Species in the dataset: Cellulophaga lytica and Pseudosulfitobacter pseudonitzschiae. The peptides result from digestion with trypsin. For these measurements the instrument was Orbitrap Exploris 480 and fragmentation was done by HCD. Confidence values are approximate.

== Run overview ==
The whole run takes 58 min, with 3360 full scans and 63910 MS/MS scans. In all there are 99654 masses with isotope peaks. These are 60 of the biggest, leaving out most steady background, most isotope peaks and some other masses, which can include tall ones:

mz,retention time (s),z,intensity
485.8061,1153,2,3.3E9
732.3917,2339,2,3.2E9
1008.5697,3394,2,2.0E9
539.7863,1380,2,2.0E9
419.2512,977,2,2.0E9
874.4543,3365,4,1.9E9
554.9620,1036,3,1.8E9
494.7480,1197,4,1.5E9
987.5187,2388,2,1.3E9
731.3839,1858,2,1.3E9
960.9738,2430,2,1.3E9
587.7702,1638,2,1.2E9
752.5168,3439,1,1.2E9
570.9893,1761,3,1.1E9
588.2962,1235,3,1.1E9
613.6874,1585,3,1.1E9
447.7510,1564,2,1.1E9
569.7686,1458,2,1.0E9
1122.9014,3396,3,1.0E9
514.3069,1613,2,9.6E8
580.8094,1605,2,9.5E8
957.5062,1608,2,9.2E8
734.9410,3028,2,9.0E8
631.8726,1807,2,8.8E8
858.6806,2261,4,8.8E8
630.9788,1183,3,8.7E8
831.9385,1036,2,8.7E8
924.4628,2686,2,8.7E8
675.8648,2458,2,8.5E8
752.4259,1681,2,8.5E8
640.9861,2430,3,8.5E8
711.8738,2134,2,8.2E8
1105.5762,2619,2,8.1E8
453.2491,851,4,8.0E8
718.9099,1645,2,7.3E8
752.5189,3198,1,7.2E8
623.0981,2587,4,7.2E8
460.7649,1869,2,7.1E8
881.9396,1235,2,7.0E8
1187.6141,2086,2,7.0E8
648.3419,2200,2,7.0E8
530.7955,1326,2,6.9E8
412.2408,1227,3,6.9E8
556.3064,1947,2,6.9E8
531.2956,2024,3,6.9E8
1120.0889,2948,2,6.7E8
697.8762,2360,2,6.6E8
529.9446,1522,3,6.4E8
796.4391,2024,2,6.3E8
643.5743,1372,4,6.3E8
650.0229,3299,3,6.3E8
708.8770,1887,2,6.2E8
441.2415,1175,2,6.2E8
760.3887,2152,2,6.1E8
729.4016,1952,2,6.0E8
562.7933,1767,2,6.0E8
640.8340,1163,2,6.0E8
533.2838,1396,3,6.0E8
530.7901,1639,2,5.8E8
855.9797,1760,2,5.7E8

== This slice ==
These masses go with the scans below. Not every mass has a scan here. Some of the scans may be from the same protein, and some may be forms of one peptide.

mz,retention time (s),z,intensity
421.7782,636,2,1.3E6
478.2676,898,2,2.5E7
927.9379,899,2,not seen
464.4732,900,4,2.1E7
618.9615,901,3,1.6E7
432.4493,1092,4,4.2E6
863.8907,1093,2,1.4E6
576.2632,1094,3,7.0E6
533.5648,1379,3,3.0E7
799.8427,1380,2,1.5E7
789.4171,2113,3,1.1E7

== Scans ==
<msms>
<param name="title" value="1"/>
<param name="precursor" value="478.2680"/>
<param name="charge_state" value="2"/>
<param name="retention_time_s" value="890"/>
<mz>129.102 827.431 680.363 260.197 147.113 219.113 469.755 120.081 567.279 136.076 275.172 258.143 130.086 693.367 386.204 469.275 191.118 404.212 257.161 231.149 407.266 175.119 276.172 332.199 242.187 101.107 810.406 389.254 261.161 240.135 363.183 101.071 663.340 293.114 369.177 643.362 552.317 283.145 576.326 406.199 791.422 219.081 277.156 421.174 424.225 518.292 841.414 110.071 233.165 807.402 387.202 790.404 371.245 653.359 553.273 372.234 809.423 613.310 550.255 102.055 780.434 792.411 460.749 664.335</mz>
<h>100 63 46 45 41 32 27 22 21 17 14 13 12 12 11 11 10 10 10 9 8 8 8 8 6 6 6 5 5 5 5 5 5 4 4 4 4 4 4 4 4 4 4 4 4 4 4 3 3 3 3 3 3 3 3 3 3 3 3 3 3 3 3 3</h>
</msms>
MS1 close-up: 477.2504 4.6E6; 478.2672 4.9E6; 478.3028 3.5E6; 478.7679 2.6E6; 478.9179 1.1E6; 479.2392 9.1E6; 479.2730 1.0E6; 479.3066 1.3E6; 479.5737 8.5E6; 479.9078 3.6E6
Ion assignments: 101.071 -> Imm-Q, 101.107 -> a1, 102.055 -> Imm-E, 120.081 -> Imm-F, 129.102 -> y1-H2O, 130.086 -> y1-NH3, 136.076 -> Imm-Y, 147.113 -> y1, 233.165 -> int FL-CO, 257.161 -> y2-H2O, 258.143 -> y2-NH3, 261.161 -> int FL, 275.172 -> y2, 276.172 -> b2, 277.156 -> int LY, 293.114 -> int YE, 371.245 -> b3-H2O, 386.204 -> y3-H2O, 389.254 -> b3, 404.212 -> y3, 406.199 -> int LYE, 421.174 -> int YEQ, 424.225 -> int FLY, 469.755 -> precursor-NH3 2+, 550.255 -> y4-NH3, 552.317 -> b4, 567.279 -> y4, 664.335 -> b5-NH3, 680.363 -> y5, 809.423 -> b6, 810.406 -> y6-NH3, 827.431 -> y6
Likeliest peptide: KFLYEQK
Assignment confidence: secure, 99%
Could also be: none

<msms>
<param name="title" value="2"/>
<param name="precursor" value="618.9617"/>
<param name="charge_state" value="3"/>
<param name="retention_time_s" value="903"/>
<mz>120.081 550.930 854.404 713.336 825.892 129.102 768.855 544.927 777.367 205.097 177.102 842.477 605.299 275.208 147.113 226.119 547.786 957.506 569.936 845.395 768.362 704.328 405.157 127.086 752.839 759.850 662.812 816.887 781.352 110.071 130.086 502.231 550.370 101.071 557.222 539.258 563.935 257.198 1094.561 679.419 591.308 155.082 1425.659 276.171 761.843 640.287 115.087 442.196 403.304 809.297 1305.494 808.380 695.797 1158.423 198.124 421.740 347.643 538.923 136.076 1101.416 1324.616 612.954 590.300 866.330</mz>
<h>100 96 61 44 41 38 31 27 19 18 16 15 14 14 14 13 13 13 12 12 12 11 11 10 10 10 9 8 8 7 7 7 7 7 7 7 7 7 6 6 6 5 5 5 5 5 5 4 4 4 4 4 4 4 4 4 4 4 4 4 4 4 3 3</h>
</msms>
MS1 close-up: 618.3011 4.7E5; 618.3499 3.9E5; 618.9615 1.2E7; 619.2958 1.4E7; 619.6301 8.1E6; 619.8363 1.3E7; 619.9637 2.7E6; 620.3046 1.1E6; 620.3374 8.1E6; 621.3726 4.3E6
Ion assignments: 101.071 -> Imm-Q, 110.071 -> Imm-H, 120.081 -> Imm-F, 127.086 -> int GP-CO, 129.102 -> y1-H2O, 130.086 -> y1-NH3, 136.076 -> Imm-Y, 147.113 -> y1, 155.082 -> int GP, 177.102 -> a2, 198.124 -> int PQ-CO, 205.097 -> b2, 226.119 -> int PQ, 257.198 -> y2-H2O, 275.208 -> y2, 276.171 -> int FK, 403.304 -> y3, 421.740 -> y6 2+, 442.196 -> int PQTD, 547.786 -> y8 2+, 550.370 -> y4, 550.930 -> y13 3+, 557.222 -> int PQTDD, 569.936 -> y14 3+, 605.299 -> y9 2+, 612.954 -> precursor-H2O 3+, 662.812 -> y10 2+, 679.419 -> y5, 704.328 -> y11-H2O 2+, 713.336 -> y11 2+, 768.362 -> y12-H2O 2+, 768.855 -> y12-NH3 2+, 777.367 -> y12 2+, 816.887 -> y13-H2O 2+, 825.892 -> y13 2+, 842.477 -> y6, 845.395 -> y14-H2O 2+, 854.404 -> y14 2+, 957.506 -> y7, 1094.561 -> y8, 1305.494 -> b11, 1324.616 -> y10, 1425.659 -> y11
Likeliest peptide: FGPQTDDHDYEFKKK
Assignment confidence: secure, 99%
Could also be: none

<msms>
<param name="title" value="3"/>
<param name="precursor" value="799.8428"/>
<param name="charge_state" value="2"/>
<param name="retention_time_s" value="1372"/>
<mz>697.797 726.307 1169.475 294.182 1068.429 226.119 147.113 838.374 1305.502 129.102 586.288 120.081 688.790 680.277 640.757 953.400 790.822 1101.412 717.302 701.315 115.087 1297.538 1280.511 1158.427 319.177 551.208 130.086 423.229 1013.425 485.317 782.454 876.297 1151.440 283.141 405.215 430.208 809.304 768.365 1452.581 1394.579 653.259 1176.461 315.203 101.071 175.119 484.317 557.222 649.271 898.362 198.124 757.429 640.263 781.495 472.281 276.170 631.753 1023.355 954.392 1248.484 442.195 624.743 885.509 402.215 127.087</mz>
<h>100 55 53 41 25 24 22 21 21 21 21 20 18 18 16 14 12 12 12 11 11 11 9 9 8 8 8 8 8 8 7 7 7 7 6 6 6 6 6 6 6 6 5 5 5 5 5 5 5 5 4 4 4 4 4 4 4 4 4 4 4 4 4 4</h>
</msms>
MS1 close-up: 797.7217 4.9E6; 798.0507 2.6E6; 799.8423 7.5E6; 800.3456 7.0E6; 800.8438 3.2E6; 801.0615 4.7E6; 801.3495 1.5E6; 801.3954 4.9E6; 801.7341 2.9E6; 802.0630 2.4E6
Relative to scan 2, this peptide measures about 256.19 Da lighter. The peaks in common include scan 2's b11 and y1. Shifted by that mass: scan 2's y4 to 294.182 (y2 here), y5 to 423.229 (y3 here), y6 to 586.288 (y4 here), y7 to 701.315 (y5 here), y8 to 838.374 (y6 here).
Ion assignments: 101.071 -> Imm-Q, 120.081 -> Imm-F, 129.102 -> y1-H2O, 130.086 -> y1-NH3, 147.113 -> y1, 198.124 -> int PQ-CO, 226.119 -> int PQ, 276.170 -> y2-H2O, 283.141 -> int GPQ, 294.182 -> y2, 402.215 -> a4, 405.215 -> y3-H2O, 423.229 -> y3, 430.208 -> b4, 442.195 -> int PQTD, 557.222 -> int PQTDD, 586.288 -> y4, 640.263 -> y10-H2O 2+, 640.757 -> y10-NH3 2+, 649.271 -> y10 2+, 653.259 -> b11 2+, 688.790 -> y11-H2O 2+, 697.797 -> y11 2+, 701.315 -> y5, 717.302 -> y12-H2O 2+, 726.307 -> y12 2+, 838.374 -> y6, 898.362 -> b8, 953.400 -> y7, 1068.429 -> y8, 1169.475 -> y9, 1176.461 -> b10, 1280.511 -> y10-NH3, 1297.538 -> y10, 1305.502 -> b11, 1394.579 -> y11, 1452.581 -> b12
Likeliest peptide: FGPQTDDHDYEFK
Assignment confidence: secure, 99%
Could also be: none

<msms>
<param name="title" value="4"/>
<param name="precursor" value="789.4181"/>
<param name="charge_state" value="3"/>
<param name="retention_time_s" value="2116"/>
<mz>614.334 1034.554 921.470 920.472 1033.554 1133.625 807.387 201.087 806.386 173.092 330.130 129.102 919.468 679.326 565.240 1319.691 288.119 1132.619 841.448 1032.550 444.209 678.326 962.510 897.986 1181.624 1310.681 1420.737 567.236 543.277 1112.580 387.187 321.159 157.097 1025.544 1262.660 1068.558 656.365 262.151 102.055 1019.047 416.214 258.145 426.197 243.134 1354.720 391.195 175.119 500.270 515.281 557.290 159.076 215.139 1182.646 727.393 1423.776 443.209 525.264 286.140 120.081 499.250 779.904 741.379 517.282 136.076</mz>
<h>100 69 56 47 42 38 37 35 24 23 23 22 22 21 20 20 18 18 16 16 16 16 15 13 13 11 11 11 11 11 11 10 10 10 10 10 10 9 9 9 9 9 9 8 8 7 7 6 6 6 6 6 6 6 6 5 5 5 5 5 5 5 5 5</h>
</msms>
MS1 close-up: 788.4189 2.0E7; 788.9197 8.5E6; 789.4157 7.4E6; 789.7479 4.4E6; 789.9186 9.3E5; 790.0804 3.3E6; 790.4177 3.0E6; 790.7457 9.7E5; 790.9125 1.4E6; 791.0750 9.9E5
Ion assignments: 102.055 -> Imm-E, 129.102 -> y1-H2O, 173.092 -> a2, 201.087 -> b2, 321.159 -> y2, 330.130 -> b3, 443.209 -> b4, 517.282 -> y4, 614.334 -> y5, 727.393 -> y13 2+, 841.448 -> y15 2+, 897.986 -> y16 2+, 962.510 -> y17 2+, 1019.047 -> y18 2+, 1025.544 -> y9, 1112.580 -> y10, 1354.720 -> y12, 1420.737 -> b13-H2O
Likeliest peptide: AEELELDLVEISPKADPPVC[+71.0371]K
Assignment confidence: probable, 90%
Could also be: none

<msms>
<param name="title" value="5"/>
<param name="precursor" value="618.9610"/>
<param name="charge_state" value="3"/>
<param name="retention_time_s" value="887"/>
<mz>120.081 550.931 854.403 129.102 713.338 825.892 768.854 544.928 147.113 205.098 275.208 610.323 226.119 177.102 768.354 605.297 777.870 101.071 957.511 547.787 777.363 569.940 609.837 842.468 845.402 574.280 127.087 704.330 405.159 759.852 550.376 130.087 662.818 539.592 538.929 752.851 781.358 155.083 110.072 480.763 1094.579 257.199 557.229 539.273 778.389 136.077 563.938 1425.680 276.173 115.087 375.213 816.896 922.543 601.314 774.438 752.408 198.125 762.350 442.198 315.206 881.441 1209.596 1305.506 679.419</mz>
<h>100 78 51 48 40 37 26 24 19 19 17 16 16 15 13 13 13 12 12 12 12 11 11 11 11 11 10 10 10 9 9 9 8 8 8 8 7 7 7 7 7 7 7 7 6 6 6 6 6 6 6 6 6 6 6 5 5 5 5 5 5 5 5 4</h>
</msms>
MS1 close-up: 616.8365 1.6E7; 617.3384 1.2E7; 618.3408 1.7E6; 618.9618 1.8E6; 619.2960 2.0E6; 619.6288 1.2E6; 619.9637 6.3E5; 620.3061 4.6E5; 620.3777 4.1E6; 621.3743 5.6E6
Same precursor as scan 2 and at about the same time. Recurring here: that scan's y10 2+, y11, y11 2+, y12 2+, y13 2+, y13 3+, y14 2+ and y14 3+.
Ion assignments: 101.071 -> Imm-Q, 110.072 -> Imm-H, 120.081 -> Imm-F, 127.087 -> int GP-CO, 129.102 -> y1-H2O, 130.087 -> y1-NH3, 136.077 -> Imm-Y, 147.113 -> y1, 155.083 -> int GP, 177.102 -> a2, 198.125 -> int PQ-CO, 205.098 -> b2, 226.119 -> int PQ, 257.199 -> y2-H2O, 275.208 -> y2, 276.173 -> int FK, 442.198 -> int PQTD, 539.273 -> y8-NH3 2+, 547.787 -> y8 2+, 550.376 -> y4, 550.931 -> y13 3+, 569.940 -> y14 3+, 605.297 -> y9 2+, 662.818 -> y10 2+, 679.419 -> y5, 704.330 -> y11-H2O 2+, 713.338 -> y11 2+, 768.354 -> y12-H2O 2+, 768.854 -> y12-NH3 2+, 777.363 -> y12 2+, 777.870 -> y12 2+ iso1, 816.896 -> y13-H2O 2+, 825.892 -> y13 2+, 842.468 -> y6, 845.402 -> y14-H2O 2+, 854.403 -> y14 2+, 957.511 -> y7, 1094.579 -> y8, 1209.596 -> y9, 1305.506 -> b11, 1425.680 -> y11
Likeliest peptide: FGPQTDDHDYEFKKK
Assignment confidence: secure, 99%
Could also be: none

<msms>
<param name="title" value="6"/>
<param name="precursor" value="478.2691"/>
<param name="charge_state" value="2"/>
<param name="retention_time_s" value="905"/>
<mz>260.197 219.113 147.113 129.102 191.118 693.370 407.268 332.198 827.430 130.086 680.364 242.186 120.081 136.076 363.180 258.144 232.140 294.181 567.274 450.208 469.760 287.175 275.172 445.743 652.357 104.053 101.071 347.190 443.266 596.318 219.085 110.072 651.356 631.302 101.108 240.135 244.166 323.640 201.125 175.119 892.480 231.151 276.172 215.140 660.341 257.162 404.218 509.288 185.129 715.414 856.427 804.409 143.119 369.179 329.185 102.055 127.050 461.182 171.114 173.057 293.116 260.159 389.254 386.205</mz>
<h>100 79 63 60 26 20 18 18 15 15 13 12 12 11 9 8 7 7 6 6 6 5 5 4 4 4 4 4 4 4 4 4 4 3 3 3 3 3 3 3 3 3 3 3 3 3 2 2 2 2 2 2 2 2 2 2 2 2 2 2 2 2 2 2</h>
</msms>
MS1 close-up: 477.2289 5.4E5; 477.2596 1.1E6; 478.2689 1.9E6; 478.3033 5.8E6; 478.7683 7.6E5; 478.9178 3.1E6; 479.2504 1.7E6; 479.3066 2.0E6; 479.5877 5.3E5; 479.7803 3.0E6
Same precursor as scan 1 and at about the same time. The peaks in common include scan 1's b2, b3, y1, y2, y3, y4, y5 and y6.
Ion assignments: 101.071 -> Imm-Q, 101.108 -> a1, 102.055 -> Imm-E, 120.081 -> Imm-F, 129.102 -> y1-H2O, 130.086 -> y1-NH3, 136.076 -> Imm-Y, 147.113 -> y1, 257.162 -> y2-H2O, 258.144 -> y2-NH3, 275.172 -> y2, 276.172 -> b2, 386.205 -> y3-H2O, 389.254 -> b3, 404.218 -> y3, 469.760 -> precursor-NH3 2+, 567.274 -> y4, 680.364 -> y5, 827.430 -> y6
Likeliest peptide: KFLYEQK
Assignment confidence: secure, 99%
Could also be: none

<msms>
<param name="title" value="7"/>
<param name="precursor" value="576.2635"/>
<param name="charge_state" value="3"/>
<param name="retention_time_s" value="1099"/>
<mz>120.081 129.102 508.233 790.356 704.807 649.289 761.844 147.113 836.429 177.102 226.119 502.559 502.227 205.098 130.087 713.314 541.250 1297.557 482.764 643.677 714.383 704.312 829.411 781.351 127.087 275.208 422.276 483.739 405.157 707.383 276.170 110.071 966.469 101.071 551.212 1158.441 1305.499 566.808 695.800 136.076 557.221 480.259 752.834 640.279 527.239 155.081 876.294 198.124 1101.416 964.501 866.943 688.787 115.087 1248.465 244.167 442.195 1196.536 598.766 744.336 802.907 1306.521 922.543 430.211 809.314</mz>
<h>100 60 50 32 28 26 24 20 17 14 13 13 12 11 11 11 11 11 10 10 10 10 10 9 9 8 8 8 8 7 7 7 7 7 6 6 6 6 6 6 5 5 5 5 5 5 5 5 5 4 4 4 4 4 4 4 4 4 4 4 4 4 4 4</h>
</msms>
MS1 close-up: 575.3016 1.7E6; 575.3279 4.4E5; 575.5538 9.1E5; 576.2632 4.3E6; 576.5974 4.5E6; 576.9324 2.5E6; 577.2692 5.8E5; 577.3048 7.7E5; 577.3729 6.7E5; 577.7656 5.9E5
Against scan 5, the neutral mass is about 128.09 Da lighter. The peaks in common include scan 5's b2, b11, y1 and y2. Shifted by that mass, divided by the ion's charge: scan 5's y4 to 422.276 (y3 here), y6 to 714.383 (y5 here), y7 to 829.411 (y6 here), y8 to 966.469 (y7 here), y8 2+ to 483.739 (y7 2+ here).
Ion assignments: 101.071 -> Imm-Q, 110.071 -> Imm-H, 120.081 -> Imm-F, 127.087 -> int GP-CO, 129.102 -> y1-H2O, 130.087 -> y1-NH3, 136.076 -> Imm-Y, 147.113 -> y1, 155.081 -> int GP, 177.102 -> a2, 198.124 -> int PQ-CO, 205.098 -> b2, 226.119 -> int PQ, 275.208 -> y2, 276.170 -> int FK, 422.276 -> y3, 430.211 -> b4, 442.195 -> int PQTD, 483.739 -> y7 2+, 508.233 -> y12 3+, 527.239 -> y13 3+, 541.250 -> y8 2+, 557.221 -> int PQTDD, 598.766 -> y9 2+, 640.279 -> y10-H2O 2+, 649.289 -> y10 2+, 704.312 -> y11-H2O 2+, 704.807 -> y11-NH3 2+, 713.314 -> y11 2+, 714.383 -> y5, 752.834 -> y12-H2O 2+, 761.844 -> y12 2+, 781.351 -> y13-H2O 2+, 790.356 -> y13 2+, 829.411 -> y6, 966.469 -> y7, 1158.441 -> b10-H2O, 1196.536 -> y9, 1297.557 -> y10, 1305.499 -> b11
Likeliest peptide: FGPQTDDHDYEFKK
Assignment confidence: secure, 99%
Could also be: none

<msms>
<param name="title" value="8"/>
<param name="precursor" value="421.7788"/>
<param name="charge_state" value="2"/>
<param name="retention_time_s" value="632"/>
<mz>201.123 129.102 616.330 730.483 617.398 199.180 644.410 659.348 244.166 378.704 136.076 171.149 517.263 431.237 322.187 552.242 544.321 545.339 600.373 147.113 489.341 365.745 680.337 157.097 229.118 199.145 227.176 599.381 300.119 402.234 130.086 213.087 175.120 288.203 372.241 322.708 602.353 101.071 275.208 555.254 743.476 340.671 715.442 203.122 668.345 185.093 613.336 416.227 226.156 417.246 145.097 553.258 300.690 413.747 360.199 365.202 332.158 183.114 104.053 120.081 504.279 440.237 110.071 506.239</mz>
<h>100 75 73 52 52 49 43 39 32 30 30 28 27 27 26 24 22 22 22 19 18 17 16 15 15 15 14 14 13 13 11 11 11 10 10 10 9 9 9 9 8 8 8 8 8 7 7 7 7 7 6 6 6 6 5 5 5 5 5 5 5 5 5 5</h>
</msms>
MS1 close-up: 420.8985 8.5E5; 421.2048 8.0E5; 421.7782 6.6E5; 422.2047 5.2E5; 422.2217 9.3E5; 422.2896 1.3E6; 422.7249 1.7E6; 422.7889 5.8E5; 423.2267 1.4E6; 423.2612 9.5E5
Ion assignments: 171.149 -> a2, 175.120 -> y1, 199.145 -> b2, 288.203 -> y2, 322.708 -> y5 2+, 372.241 -> y6 2+, 417.246 -> y3, 545.339 -> y4, 644.410 -> y5, 743.476 -> y6
Likeliest peptide: VVVKEIR
Assignment confidence: probable, 90%
Could also be: none

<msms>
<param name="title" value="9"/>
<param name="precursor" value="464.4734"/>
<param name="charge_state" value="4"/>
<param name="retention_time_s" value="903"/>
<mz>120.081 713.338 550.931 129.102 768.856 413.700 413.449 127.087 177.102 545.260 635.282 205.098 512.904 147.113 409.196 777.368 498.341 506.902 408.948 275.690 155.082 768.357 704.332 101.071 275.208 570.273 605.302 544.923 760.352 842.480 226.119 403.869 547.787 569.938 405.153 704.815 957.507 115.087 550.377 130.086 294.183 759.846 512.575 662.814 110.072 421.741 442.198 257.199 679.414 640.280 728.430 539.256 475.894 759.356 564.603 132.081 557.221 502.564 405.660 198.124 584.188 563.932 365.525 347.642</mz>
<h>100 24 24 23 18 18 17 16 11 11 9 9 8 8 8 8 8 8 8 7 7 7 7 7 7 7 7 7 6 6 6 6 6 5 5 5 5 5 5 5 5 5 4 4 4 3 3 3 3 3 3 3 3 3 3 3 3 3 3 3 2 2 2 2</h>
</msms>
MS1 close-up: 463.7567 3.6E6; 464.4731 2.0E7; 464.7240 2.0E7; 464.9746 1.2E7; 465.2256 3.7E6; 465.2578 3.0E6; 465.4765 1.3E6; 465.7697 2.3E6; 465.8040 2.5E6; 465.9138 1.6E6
Same neutral mass as scan 2, at another charge and at about the same time. Recurring here: scan 2's y7, y8 2+, y9 2+, y10 2+, y11 2+, y12 2+, y13 3+ and y14 3+.
Ion assignments: 101.071 -> Imm-Q, 110.072 -> Imm-H, 120.081 -> Imm-F, 127.087 -> int GP-CO, 129.102 -> y1-H2O, 130.086 -> y1-NH3, 147.113 -> y1, 155.082 -> int GP, 177.102 -> a2, 198.124 -> int PQ-CO, 205.098 -> b2, 226.119 -> int PQ, 257.199 -> y2-H2O, 275.208 -> y2, 275.690 -> y4 2+, 365.525 -> y8 3+, 403.869 -> y9 3+, 413.449 -> y13 4+, 413.700 -> y13 4+ iso1, 421.741 -> y6 2+, 475.894 -> y11 3+, 547.787 -> y8 2+, 550.377 -> y4, 550.931 -> y13 3+, 557.221 -> int PQTDD, 569.938 -> y14 3+, 570.273 -> y14 3+ iso1, 605.302 -> y9 2+, 662.814 -> y10 2+, 679.414 -> y5, 704.332 -> y11-H2O 2+, 713.338 -> y11 2+, 768.357 -> y12-H2O 2+, 768.856 -> y12-NH3 2+, 777.368 -> y12 2+, 842.480 -> y6, 957.507 -> y7
Likeliest peptide: FGPQTDDHDYEFKKK
Assignment confidence: secure, 99%
Could also be: none

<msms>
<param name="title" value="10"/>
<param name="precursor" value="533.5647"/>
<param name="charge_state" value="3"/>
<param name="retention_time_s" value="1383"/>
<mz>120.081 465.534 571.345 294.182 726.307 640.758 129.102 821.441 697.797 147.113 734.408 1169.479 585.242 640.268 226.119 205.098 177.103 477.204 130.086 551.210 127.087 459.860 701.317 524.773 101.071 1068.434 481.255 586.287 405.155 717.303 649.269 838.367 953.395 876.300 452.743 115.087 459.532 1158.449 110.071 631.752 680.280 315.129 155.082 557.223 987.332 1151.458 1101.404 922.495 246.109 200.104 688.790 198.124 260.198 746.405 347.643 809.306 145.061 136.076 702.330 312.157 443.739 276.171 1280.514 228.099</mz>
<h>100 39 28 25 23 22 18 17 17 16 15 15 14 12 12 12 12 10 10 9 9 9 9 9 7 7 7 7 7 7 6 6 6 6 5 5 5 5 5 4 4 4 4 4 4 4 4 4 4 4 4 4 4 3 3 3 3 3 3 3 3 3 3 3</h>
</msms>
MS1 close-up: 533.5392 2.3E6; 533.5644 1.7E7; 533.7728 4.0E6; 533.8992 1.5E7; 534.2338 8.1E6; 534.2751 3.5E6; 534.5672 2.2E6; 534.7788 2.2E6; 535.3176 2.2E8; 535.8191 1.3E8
The same neutral mass as scan 3, in a different charge state and at about the same time. Recurring here: that scan's y5, y6, y7, y8, y9, y10 2+, y11 2+ and y12 2+.
Ion assignments: 101.071 -> Imm-Q, 110.071 -> Imm-H, 120.081 -> Imm-F, 127.087 -> int GP-CO, 129.102 -> y1-H2O, 130.086 -> y1-NH3, 136.076 -> Imm-Y, 147.113 -> y1, 155.082 -> int GP, 177.103 -> a2, 198.124 -> int PQ-CO, 205.098 -> b2, 226.119 -> int PQ, 276.171 -> y2-H2O, 294.182 -> y2, 465.534 -> y11 3+, 477.204 -> y7 2+, 557.223 -> int PQTDD, 585.242 -> y9 2+, 586.287 -> y4, 640.268 -> y10-H2O 2+, 640.758 -> y10-NH3 2+, 649.269 -> y10 2+, 688.790 -> y11-H2O 2+, 697.797 -> y11 2+, 701.317 -> y5, 717.303 -> y12-H2O 2+, 726.307 -> y12 2+, 838.367 -> y6, 953.395 -> y7, 1068.434 -> y8, 1151.458 -> y9-H2O, 1158.449 -> b10-H2O, 1169.479 -> y9, 1280.514 -> y10-NH3
Likeliest peptide: FGPQTDDHDYEFK
Assignment confidence: secure, 99%
Could also be: none

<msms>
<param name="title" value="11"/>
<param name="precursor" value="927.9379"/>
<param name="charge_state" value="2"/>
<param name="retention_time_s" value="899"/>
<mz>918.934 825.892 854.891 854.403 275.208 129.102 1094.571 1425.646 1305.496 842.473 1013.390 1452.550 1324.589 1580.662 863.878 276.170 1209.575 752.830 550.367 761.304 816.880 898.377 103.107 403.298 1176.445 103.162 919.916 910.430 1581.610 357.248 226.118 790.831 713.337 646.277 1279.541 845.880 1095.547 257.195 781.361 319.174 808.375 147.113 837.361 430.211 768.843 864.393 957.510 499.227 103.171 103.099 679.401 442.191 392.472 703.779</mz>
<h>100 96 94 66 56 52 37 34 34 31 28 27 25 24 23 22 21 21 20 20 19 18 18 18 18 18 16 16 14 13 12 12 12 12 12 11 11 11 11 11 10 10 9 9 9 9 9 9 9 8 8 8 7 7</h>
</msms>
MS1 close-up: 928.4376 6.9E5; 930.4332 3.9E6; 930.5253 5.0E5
Same neutral mass as scan 5, at another charge and at about the same time. The peaks in common include that scan's y4, y6, y7, y8, y9, y11 2+, y13 2+ and y14 2+.
Ion assignments: 129.102 -> y1-H2O, 147.113 -> y1, 226.118 -> int PQ, 257.195 -> y2-H2O, 275.208 -> y2, 276.170 -> int FK, 403.298 -> y3, 430.211 -> b4, 442.191 -> int PQTD, 550.367 -> y4, 646.277 -> b6, 679.401 -> y5, 713.337 -> y11 2+, 761.304 -> b7, 768.843 -> y12-NH3 2+, 790.831 -> b13 2+, 816.880 -> y13-H2O 2+, 825.892 -> y13 2+, 842.473 -> y6, 845.880 -> b14-H2O 2+, 854.403 -> y14 2+, 854.891 -> b14 2+, 898.377 -> b8, 918.934 -> precursor-H2O 2+, 957.510 -> y7, 1013.390 -> b9, 1094.571 -> y8, 1176.445 -> b10, 1209.575 -> y9, 1305.496 -> b11, 1425.646 -> y11, 1452.550 -> b12, 1580.662 -> b13
Likeliest peptide: FGPQTDDHDYEFKKK
Assignment confidence: secure, 99%
Could also be: none

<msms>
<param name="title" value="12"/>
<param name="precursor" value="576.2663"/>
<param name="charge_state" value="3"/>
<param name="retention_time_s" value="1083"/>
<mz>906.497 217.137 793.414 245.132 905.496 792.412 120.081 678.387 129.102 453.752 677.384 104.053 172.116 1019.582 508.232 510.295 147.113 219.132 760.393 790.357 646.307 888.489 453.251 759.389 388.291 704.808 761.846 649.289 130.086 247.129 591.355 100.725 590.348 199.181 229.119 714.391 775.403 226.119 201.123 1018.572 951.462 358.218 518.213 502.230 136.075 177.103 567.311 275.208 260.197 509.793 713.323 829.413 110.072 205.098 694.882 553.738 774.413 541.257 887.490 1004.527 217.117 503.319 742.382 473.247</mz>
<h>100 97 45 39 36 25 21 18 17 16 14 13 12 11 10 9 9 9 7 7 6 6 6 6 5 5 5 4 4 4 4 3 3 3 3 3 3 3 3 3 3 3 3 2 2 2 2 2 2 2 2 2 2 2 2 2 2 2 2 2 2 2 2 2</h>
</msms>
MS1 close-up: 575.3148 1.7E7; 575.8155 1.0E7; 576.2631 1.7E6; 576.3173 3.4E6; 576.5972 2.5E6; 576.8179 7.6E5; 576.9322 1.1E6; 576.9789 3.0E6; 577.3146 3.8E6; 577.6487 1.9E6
Same precursor as scan 7 and at about the same time. The peaks in common include that scan's y5, y6, y8 2+, y10 2+, y11 2+, y12 2+, y12 3+ and y13 2+.
Ion assignments: 110.072 -> Imm-H, 120.081 -> Imm-F, 129.102 -> y1-H2O, 130.086 -> y1-NH3, 136.075 -> Imm-Y, 147.113 -> y1, 177.103 -> a2, 205.098 -> b2, 275.208 -> y2, 508.232 -> y12 3+, 541.257 -> y8 2+, 649.289 -> y10 2+, 704.808 -> y11-NH3 2+, 713.323 -> y11 2+, 714.391 -> y5, 761.846 -> y12 2+, 790.357 -> y13 2+, 829.413 -> y6
Likeliest peptide: FGPQTDDHDYEFKK
Assignment confidence: probable, 90%
Could also be: none
Probably mixed in: MIIDSSDKLK, 2+, precursor 575.31. Ions: 245.132 -> b2, 260.197 -> y2, 358.218 -> b3, 388.291 -> y3, 473.247 -> b4, 503.319 -> y4, 590.348 -> y5, 677.384 -> y6, 792.412 -> y7, 905.496 -> y8

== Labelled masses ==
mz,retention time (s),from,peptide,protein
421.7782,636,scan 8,VVVKEIR,Translation initiation factor IF-3 (F0RHF7)
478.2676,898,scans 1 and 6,KFLYEQK,Translation initiation factor IF-3 (F0RHF7)
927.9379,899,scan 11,FGPQTDDHDYEFKKK,Translation initiation factor IF-3 (F0RHF7)
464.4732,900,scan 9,FGPQTDDHDYEFKKK,Translation initiation factor IF-3 (F0RHF7)
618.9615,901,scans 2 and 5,FGPQTDDHDYEFKKK,Translation initiation factor IF-3 (F0RHF7)
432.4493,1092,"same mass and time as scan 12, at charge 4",FGPQTDDHDYEFKK,Translation initiation factor IF-3 (F0RHF7)
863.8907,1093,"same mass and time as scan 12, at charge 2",FGPQTDDHDYEFKK,Translation initiation factor IF-3 (F0RHF7)
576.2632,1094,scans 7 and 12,FGPQTDDHDYEFKK,Translation initiation factor IF-3 (F0RHF7)
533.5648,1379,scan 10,FGPQTDDHDYEFK,Translation initiation factor IF-3 (F0RHF7)
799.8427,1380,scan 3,FGPQTDDHDYEFK,Translation initiation factor IF-3 (F0RHF7)
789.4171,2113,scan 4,AEELELDLVEISPKADPPVC[+71.0371]K,Translation initiation factor IF-3 (F0RHF7)

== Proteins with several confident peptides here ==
- Scans 1, 2, 3, 4, 5, 6, 7, 8, 9, 10, 11 and 12: 6 peptides of Translation initiation factor IF-3 (Celly_2406, F0RHF7). These scans cover residues 6-26, 32-38 and 51-72 of its 139 residues.